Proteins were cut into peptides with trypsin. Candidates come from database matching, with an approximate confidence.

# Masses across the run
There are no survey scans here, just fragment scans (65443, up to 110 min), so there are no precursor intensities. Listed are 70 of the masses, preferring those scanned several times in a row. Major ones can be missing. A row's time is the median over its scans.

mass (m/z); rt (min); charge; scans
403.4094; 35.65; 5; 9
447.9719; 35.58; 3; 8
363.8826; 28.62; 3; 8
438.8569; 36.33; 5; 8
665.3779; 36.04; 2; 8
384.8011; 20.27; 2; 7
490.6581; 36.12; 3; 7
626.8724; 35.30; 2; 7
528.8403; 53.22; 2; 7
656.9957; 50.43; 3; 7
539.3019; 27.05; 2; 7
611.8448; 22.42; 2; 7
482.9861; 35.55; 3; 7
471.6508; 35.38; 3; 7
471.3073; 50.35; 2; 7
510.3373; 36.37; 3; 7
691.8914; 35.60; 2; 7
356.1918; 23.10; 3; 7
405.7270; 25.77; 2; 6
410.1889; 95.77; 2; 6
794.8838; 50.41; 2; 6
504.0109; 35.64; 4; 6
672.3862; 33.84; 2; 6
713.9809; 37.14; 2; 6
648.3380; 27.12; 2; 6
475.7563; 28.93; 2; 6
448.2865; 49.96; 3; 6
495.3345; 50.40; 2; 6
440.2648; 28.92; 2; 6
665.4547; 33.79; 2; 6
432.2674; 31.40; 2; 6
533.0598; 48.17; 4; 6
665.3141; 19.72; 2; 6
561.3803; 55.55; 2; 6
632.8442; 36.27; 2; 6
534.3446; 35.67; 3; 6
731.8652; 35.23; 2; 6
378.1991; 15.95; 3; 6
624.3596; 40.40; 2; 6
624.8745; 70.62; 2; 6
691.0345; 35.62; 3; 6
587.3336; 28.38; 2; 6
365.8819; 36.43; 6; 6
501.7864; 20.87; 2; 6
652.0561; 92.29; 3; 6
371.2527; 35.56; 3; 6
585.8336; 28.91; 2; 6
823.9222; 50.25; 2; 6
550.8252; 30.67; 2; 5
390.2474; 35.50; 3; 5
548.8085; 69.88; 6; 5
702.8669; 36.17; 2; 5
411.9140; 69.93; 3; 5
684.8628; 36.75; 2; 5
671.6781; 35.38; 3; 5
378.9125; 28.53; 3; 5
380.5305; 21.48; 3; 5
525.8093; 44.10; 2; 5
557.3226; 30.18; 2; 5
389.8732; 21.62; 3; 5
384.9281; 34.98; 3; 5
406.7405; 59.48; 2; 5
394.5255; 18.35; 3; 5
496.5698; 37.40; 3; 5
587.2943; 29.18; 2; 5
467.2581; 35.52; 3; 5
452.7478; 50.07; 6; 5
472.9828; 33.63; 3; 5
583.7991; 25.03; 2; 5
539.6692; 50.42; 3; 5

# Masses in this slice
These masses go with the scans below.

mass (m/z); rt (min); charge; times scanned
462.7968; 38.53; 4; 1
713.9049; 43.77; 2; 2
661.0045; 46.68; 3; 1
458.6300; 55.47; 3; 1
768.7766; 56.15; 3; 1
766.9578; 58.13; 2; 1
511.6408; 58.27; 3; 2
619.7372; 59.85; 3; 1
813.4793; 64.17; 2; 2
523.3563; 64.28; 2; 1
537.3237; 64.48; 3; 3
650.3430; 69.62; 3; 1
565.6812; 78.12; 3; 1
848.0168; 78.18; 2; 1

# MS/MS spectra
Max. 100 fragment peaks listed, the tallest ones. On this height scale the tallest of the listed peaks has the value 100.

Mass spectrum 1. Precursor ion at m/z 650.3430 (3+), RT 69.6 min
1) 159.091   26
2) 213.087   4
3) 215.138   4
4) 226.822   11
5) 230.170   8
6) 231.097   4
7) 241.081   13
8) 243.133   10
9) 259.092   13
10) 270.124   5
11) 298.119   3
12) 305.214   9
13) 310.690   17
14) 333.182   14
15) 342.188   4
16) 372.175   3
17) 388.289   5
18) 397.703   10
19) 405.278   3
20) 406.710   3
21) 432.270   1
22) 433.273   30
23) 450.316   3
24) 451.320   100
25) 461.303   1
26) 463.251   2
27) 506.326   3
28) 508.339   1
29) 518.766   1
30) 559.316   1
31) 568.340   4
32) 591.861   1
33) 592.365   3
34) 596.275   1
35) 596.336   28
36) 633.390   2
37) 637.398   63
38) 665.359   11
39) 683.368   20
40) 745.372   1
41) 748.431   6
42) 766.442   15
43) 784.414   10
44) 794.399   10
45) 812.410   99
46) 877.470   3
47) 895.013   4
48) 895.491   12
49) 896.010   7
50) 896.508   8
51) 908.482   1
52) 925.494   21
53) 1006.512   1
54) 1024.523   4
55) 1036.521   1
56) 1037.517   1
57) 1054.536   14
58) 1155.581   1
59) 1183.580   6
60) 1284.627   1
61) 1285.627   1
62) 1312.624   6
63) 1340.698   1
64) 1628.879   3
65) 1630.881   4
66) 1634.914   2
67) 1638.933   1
Candidate: (tmtpro)-QYSELEEEWK(tmtpro)
Confidence: firm, 99%
Peak identities:
ion	m/z
imm W	159.09
internal-EL-CO	215.14
internal-EE-CO	231.10
internal-EE-H2O	241.08
internal-EL	243.13
internal-EE	259.09
cleaved tag	305.21
y2-NH3²⁺	310.69
internal-ELE	372.18
a1	405.28
b1	433.27
y1	451.32
a2	568.34
b2	596.34
y2	637.40
b3-H2O	665.36
b3	683.37
y3-H2O	748.43
y3	766.44
a4	784.41
b4-H2O	794.40
b4	812.41
y4-H2O	877.47
y4	895.49
b5	925.49
y5-H2O	1006.51
y5	1024.52
b6-H2O	1036.52
b6-NH3	1037.52
b6	1054.54
a7	1155.58
b7	1183.58
a8	1284.63
a8+i	1285.63
b8	1312.62

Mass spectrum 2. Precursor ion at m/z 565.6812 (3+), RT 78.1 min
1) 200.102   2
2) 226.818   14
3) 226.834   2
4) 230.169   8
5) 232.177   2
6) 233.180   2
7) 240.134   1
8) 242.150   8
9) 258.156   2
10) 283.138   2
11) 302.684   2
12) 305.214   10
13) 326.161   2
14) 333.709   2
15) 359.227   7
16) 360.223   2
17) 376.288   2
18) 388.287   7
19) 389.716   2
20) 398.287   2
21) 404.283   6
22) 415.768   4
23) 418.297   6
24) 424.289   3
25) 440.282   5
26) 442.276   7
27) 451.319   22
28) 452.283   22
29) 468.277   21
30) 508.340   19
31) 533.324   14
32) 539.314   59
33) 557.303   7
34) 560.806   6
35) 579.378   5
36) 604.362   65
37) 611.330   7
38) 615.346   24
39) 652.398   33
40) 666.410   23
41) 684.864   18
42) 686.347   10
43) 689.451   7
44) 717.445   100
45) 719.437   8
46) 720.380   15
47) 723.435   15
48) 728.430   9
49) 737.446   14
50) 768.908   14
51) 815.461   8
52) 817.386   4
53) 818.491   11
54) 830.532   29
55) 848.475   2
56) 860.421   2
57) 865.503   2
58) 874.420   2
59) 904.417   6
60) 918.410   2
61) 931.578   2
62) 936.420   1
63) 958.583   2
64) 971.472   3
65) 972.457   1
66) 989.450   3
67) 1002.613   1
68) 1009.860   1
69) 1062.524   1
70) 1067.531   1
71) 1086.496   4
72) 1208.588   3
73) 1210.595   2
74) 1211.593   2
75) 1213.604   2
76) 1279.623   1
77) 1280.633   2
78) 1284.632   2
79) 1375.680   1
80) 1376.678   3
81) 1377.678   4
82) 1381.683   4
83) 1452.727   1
Candidate: (tmtpro)-VEALLQATGGK(tmtpro)
Confidence: firm, 99%
Peak identities:
ion	m/z
internal-QA	200.10
internal-LQ	242.15
cleaved tag	305.21
y4²⁺	333.71
y5-H2O²⁺	360.22
a1	376.29
b1	404.28
y1	451.32
y2	508.34
b2	533.32
b3	604.36
y4	666.41
a4	689.45
b4	717.45
y5-H2O	719.44
y5	737.45
b5	830.53
y6-NH3	848.48
y6	865.50
b6	958.58

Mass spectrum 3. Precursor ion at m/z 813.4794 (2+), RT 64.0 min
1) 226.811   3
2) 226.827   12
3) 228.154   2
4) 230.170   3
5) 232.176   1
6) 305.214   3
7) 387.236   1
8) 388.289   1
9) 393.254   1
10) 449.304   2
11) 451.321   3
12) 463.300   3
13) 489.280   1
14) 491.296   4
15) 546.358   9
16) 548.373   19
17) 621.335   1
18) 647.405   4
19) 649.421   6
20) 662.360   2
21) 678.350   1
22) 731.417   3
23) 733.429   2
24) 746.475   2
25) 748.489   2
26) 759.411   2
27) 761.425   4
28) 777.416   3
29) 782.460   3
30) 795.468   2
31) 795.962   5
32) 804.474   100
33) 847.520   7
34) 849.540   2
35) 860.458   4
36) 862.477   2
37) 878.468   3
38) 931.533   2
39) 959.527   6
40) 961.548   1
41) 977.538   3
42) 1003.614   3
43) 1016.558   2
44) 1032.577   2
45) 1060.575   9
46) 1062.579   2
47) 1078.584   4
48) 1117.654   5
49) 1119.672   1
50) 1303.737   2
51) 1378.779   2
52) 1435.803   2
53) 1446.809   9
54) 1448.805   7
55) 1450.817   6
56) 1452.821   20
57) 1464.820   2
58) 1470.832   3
Candidate: (tmtpro)-W(ox)NGVTVTPK(tmtpro)
Confidence: fair, 65%
Competing matches: none of these, speculative, 35%
Peak identities:
ion	m/z
cleaved tag	305.21
y1	451.32
y2	548.37
b2	621.34
y3	649.42
b3	678.35
y4	748.49
b4-H2O	759.41
b4	777.42
p-H2O²⁺	804.47
y5	849.54
b5-H2O	860.46
b5	878.47
b6-H2O	959.53
b6	977.54
b7-H2O	1060.58
b7	1078.58
y8	1119.67

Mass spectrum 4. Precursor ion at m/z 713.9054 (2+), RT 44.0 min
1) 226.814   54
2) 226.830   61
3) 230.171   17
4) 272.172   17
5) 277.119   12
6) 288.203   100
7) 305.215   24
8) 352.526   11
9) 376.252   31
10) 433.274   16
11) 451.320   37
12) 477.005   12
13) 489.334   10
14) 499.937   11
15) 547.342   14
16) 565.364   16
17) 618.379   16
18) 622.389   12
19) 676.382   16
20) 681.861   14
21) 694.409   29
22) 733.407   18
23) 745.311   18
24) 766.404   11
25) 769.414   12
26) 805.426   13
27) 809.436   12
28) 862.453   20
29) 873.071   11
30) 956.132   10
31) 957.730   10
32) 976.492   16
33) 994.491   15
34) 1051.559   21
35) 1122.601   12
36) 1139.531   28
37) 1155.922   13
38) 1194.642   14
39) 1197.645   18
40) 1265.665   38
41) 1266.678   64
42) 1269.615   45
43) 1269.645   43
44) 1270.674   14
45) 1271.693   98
Candidate: (tmtpro)-ALEDENK(tmtpro)
Confidence: firm, 99%
Peak identities:
ion	m/z
cleaved tag	305.22
b1	376.25
y1	451.32
b2	489.33
y2	565.36
b3	618.38
y3	694.41
b4	733.41
y4	809.44
b5	862.45
b6	976.49
y6	1051.56

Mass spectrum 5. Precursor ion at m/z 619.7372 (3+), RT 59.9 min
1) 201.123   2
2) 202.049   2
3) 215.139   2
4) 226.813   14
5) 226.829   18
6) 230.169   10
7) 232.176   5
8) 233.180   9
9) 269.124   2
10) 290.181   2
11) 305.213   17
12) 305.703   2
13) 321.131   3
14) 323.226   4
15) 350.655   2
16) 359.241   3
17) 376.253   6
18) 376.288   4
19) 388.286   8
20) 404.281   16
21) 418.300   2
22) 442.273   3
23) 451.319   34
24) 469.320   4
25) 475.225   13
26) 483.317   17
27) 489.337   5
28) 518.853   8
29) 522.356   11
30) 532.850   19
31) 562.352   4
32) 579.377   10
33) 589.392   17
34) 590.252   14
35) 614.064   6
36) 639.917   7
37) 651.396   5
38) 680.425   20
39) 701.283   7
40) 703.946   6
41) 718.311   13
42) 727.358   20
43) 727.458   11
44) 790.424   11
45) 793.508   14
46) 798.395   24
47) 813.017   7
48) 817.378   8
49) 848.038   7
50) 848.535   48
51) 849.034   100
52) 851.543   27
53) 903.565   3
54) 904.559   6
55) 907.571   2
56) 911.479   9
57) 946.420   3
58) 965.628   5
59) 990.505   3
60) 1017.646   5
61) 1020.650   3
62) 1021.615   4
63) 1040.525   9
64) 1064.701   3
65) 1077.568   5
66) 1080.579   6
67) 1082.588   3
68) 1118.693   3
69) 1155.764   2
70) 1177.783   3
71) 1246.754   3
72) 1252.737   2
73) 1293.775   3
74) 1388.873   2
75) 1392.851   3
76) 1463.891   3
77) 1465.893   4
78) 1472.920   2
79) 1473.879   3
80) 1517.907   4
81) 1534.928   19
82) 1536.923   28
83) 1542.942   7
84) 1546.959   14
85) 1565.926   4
Candidate: (tmtpro)-VK(tmtpro)EVLTQK(tmtpro)
Confidence: firm, 99%
Peak identities:
ion	m/z
cleaved tag	305.21
a1	376.29
b1	404.28
y1	451.32
b3²⁺	483.32
b4²⁺	532.85
y2-NH3	562.35
y2	579.38
b5²⁺	589.39
p-NH3³⁺	614.06
b6²⁺	639.92
y3	680.43
b7²⁺	703.95
y7²⁺	727.46
y4	793.51
b3	965.63
y6	1021.62
b4	1064.70
b5	1177.78
b7-H2O	1388.87

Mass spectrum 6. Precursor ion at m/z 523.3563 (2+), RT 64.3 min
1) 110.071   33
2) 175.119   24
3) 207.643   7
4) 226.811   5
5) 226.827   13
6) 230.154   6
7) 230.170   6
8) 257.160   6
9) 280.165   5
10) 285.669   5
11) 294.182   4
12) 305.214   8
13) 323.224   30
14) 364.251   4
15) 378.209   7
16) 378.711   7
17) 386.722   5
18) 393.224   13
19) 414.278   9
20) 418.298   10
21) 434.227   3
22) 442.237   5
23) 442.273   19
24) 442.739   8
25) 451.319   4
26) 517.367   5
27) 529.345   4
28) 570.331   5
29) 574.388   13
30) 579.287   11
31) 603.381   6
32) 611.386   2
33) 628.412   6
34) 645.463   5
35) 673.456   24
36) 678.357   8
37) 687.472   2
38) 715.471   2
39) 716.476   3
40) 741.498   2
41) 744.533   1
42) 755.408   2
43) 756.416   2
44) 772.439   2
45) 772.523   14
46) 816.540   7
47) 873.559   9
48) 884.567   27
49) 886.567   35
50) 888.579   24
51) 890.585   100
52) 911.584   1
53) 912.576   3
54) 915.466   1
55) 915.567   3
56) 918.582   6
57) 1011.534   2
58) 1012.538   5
Candidate: (tmtpro)-LVGVVVR
Confidence: good, 85%
Competing matches: none of these, speculative, 15%
Peak identities:
ion	m/z
y1	175.12
y2-NH3	257.16
cleaved tag	305.21
b1	418.30
b2	517.37
y5	529.35
b3	574.39
y6-NH3	611.39
y6	628.41
a4	645.46
b4	673.46
a5	744.53
b5	772.52

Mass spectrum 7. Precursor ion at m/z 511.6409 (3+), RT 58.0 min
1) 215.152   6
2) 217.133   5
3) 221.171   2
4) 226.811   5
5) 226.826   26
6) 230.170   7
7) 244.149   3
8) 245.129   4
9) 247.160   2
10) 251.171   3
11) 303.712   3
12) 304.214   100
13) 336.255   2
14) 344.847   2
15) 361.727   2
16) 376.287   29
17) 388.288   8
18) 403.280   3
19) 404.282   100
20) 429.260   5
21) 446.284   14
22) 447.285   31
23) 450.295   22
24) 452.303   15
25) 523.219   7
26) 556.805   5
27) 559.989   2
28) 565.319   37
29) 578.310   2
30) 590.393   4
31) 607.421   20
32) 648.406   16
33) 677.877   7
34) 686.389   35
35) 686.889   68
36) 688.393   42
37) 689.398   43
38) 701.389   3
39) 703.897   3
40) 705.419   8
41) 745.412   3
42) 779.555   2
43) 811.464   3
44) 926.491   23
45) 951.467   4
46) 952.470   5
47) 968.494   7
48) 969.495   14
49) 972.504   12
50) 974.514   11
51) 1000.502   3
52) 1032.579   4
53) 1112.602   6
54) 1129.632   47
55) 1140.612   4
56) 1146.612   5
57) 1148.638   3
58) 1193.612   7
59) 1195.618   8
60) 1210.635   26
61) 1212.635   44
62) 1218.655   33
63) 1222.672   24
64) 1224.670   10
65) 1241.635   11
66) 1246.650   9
Candidate: (tmtpro)-VPFYDK(tmtpro)R
Confidence: firm, 98%
Peak identities:
ion	m/z
y2²⁺	304.21
y3²⁺	361.73
a1	376.29
b1	404.28
internal-PFYD	523.22
y6-NH3²⁺	556.81
y6²⁺	565.32
y2-NH3	590.39
y2	607.42
b3	648.41
y3-NH3	705.42
b4	811.46
b5	926.49
y5	1032.58
y6-NH3	1112.60
y6	1129.63

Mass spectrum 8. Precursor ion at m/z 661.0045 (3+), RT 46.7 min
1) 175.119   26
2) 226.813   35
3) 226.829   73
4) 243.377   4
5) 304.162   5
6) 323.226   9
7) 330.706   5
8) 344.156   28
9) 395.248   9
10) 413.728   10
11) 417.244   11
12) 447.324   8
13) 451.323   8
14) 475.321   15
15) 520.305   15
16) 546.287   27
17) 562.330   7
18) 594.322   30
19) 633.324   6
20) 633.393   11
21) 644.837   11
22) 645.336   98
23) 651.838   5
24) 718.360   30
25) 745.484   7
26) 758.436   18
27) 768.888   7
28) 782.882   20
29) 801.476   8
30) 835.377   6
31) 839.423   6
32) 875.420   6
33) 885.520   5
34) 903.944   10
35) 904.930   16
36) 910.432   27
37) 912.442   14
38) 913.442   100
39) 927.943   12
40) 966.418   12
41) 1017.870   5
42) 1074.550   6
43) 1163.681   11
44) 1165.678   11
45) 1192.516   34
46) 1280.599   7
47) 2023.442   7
Candidate: (tmtpro)-NTLRPEMSSDEIER
Confidence: firm, 99%
Peak identities:
ion	m/z
y1	175.12
y2	304.16
b4²⁺	395.25
y3	417.24
b2	520.31
y4	546.29
b3	633.39
b9-H2O²⁺	651.84
b10²⁺	718.36
b11²⁺	782.88
y7	835.38
b12²⁺	839.42
b13²⁺	903.94
y8	966.42
y10	1192.52

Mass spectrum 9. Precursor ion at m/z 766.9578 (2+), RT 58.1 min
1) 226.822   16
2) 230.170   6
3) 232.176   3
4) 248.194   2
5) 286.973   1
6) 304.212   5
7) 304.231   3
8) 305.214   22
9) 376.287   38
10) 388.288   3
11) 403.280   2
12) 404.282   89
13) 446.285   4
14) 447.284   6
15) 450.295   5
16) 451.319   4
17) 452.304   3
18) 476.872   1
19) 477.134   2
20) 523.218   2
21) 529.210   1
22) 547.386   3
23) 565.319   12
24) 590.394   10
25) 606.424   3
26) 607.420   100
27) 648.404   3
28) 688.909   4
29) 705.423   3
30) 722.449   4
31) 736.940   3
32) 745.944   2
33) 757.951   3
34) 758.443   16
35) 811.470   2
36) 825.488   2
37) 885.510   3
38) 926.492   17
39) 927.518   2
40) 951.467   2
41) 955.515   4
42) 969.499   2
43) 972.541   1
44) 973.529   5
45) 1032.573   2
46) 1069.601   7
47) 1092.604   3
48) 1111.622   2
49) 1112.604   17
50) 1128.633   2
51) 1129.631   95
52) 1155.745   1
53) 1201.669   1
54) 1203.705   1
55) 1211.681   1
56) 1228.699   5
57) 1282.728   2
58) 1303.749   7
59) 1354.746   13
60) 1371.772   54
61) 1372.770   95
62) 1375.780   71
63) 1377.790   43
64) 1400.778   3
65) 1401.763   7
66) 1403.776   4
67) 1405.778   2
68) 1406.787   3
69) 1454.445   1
The same neutral mass as scan 7, in a different charge state and at about the same time. Recurring here: that scan's b1, b3, b4, b5, y2, y5, y6 and y6²⁺.
Candidate: (tmtpro)-VPFYDK(tmtpro)R
Confidence: firm, 98%
Peak identities:
ion	m/z
cleaved tag	305.21
a1	376.29
b1	404.28
internal-PFYD	523.22
y6²⁺	565.32
y2-NH3	590.39
y2	607.42
b3	648.40
y3-NH3	705.42
y3	722.45
p-H2O²⁺	757.95
p-NH3²⁺	758.44
b4	811.47
y4	885.51
b5	926.49
internal-PFYDK(tmtpro)	955.52
y5	1032.57
y6-H2O	1111.62
y6-NH3	1112.60
y6	1129.63

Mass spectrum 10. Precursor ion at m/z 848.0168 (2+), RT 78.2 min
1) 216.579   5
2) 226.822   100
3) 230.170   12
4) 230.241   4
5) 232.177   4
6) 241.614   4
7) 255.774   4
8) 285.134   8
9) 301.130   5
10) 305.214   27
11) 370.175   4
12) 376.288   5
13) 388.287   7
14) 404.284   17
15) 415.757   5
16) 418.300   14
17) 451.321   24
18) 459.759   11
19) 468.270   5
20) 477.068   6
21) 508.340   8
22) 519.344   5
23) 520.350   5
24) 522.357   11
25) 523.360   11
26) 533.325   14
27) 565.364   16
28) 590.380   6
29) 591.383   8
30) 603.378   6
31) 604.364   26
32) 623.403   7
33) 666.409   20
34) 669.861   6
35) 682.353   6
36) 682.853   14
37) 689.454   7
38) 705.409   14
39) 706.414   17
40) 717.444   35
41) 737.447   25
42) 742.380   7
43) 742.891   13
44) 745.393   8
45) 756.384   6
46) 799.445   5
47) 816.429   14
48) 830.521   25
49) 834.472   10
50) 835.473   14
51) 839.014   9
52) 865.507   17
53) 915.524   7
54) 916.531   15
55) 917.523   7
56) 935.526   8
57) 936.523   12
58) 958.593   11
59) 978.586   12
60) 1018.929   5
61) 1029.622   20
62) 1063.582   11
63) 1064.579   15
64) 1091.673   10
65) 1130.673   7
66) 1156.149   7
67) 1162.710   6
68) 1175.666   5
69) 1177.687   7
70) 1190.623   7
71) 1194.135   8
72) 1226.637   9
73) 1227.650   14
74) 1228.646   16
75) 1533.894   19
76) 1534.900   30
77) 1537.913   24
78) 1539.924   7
The same neutral mass as scan 2, at another charge and at about the same time. The peaks in common include that scan's b4, b5, b6, y1, y2, y4, y5 and y6.
Candidate: (tmtpro)-VEALLQATGGK(tmtpro)
Confidence: firm, 99%
Peak identities:
ion	m/z
cleaved tag	305.21
a1	376.29
b1	404.28
y1	451.32
y2	508.34
b2	533.33
y3	565.36
b3	604.36
y4	666.41
a4	689.45
b4	717.44
y5	737.45
b5	830.52
p-H2O²⁺	839.01
y6	865.51
b6	958.59
y7	978.59
b7	1029.62
y8	1091.67
b8	1130.67
y9	1162.71

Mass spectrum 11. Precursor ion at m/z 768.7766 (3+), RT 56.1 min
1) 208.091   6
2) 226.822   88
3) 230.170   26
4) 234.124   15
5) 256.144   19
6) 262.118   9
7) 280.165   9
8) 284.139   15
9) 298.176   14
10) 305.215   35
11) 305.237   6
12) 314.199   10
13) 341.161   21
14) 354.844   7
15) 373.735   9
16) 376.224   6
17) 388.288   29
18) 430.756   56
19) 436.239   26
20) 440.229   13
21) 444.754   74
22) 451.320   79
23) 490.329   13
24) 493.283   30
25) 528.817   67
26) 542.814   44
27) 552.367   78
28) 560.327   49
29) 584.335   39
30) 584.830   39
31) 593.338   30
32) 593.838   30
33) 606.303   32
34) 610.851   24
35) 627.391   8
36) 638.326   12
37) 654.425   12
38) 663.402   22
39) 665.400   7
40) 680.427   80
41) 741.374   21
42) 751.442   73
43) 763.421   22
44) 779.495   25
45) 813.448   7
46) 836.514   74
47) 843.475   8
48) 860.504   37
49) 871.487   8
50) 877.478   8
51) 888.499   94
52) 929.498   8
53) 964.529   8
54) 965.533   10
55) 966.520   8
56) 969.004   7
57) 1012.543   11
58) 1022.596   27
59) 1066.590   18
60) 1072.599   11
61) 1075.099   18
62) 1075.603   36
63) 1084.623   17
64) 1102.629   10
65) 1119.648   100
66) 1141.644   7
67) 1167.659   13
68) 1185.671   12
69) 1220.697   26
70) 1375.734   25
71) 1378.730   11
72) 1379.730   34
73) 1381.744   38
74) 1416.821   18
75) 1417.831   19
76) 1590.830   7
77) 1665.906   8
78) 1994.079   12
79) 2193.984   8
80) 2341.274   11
Candidate: NFGK(tmtpro)HPVTPWGVQTK(tmtpro)
Confidence: firm, 99%
Peak identities:
ion	m/z
a2	234.12
internal-PW-CO	256.14
b2	262.12
internal-PVT-H2O	280.17
internal-PW	284.14
internal-PVT	298.18
cleaved tag	305.22
internal-PWG	341.16
b4²⁺	376.22
b5-NH3²⁺	436.24
internal-PWGV	440.23
b5²⁺	444.75
y1	451.32
internal-GK(tmtpro)	490.33
b6²⁺	493.28
b7²⁺	542.81
y2	552.37
y7²⁺	560.33
b8-H2O²⁺	584.34
b8-NH3²⁺	584.83
b8²⁺	593.34
b8²⁺+i	593.84
y8²⁺	610.85
internal-GK(tmtpro)H	627.39
internal-PVTPWG	638.33
y3-NH3	663.40
y3	680.43
b4	751.44
b11²⁺	763.42
y4	779.50
y5	836.51
a5	860.50
b5	888.50
y6	1022.60
b7	1084.62
y7-NH3	1102.63
y7	1119.65
b8-H2O	1167.66
b8	1185.67
y8	1220.70
y10	1416.82
y10+i	1417.83

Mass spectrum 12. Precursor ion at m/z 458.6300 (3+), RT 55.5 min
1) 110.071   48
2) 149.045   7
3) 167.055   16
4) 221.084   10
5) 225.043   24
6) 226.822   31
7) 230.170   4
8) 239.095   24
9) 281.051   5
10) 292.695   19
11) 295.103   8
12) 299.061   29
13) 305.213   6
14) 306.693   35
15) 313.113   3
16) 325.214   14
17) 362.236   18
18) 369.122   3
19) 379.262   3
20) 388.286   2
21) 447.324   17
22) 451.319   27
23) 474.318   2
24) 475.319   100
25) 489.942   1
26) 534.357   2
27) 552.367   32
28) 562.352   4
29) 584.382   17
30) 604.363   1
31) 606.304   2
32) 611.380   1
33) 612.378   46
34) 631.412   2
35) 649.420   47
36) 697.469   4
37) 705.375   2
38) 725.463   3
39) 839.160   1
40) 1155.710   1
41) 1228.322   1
Candidate: (tmtpro)-GLHIPTK(tmtpro)
Confidence: firm, 99%
Peak identities:
ion	m/z
imm H	110.07
cleaved tag	305.21
b3²⁺	306.69
y3²⁺	325.21
b1	362.24
a2	447.32
y1	451.32
b2	475.32
y2-H2O	534.36
y2	552.37
a3	584.38
b3	612.38
y3-H2O	631.41
y3	649.42
a4	697.47
b4	725.46

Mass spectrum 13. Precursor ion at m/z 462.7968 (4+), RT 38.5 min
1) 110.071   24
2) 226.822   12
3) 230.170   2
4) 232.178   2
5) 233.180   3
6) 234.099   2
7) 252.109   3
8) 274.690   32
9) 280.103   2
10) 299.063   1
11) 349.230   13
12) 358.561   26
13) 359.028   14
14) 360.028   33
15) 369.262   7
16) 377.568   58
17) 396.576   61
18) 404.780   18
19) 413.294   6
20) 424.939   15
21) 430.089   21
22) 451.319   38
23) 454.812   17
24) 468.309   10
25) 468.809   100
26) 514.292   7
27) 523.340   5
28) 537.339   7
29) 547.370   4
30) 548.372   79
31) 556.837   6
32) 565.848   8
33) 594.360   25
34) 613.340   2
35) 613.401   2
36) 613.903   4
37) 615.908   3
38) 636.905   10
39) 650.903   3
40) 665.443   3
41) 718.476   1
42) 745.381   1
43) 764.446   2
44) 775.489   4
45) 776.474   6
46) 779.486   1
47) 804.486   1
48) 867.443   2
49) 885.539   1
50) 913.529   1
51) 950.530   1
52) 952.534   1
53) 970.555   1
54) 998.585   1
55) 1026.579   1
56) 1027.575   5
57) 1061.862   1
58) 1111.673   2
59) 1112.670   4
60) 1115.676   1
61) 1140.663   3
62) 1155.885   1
Candidate: (tmtpro)-K(tmtpro)AQHGGIPK(tmtpro)
Confidence: firm, 99%
Peak identities:
ion	m/z
imm H	110.07
internal-HGG	252.11
y2²⁺	274.69
b4³⁺	358.56
b1²⁺	369.26
b5³⁺	377.57
b6³⁺	396.58
b2²⁺	404.78
y1	451.32
b3²⁺	468.81
b4²⁺	537.34
y2	548.37
b5²⁺	565.85
b6²⁺	594.36
b7²⁺	650.90
y4	718.48

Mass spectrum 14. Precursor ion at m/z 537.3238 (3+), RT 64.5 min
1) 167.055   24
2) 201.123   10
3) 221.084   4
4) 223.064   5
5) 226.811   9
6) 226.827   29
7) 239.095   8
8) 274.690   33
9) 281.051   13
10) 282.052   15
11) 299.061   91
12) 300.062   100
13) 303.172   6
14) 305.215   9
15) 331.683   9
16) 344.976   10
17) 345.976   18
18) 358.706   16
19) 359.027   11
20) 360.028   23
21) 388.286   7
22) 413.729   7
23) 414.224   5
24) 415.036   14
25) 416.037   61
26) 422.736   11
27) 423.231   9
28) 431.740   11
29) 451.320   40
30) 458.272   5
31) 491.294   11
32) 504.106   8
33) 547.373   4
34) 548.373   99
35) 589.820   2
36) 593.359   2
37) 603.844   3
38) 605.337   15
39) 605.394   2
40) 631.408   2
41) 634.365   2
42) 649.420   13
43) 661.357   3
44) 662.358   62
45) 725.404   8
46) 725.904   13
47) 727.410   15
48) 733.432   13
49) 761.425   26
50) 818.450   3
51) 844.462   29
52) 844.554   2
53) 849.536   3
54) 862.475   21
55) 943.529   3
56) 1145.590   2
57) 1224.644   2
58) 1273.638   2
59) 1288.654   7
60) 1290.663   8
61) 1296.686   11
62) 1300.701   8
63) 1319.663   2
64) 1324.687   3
Candidate: (tmtpro)-WNGVTVTPK(tmtpro)
Confidence: firm, 99%
Peak identities:
ion	m/z
y2²⁺	274.69
cleaved tag	305.22
y1	451.32
b1	491.29
y2	548.37
b2	605.34
y3-H2O	631.41
a3	634.37
y3	649.42
b3	662.36
a4	733.43
b4	761.43
b5-H2O	844.46
y5	849.54
b5	862.48
b6-H2O	943.53

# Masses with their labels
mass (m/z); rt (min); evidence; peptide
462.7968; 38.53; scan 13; (tmtpro)-K(tmtpro)AQHGGIPK(tmtpro)
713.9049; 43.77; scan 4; (tmtpro)-ALEDENK(tmtpro)
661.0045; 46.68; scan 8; (tmtpro)-NTLRPEMSSDEIER
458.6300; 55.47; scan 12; (tmtpro)-GLHIPTK(tmtpro)
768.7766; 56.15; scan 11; NFGK(tmtpro)HPVTPWGVQTK(tmtpro)
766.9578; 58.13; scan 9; (tmtpro)-VPFYDK(tmtpro)R
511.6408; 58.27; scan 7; (tmtpro)-VPFYDK(tmtpro)R
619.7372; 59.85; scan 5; (tmtpro)-VK(tmtpro)EVLTQK(tmtpro)
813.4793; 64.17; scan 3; (tmtpro)-W(ox)NGVTVTPK(tmtpro) (uncertain)
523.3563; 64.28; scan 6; (tmtpro)-LVGVVVR
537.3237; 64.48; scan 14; (tmtpro)-WNGVTVTPK(tmtpro)
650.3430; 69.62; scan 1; (tmtpro)-QYSELEEEWK(tmtpro)
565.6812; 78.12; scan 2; (tmtpro)-VEALLQATGGK(tmtpro)
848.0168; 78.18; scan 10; (tmtpro)-VEALLQATGGK(tmtpro)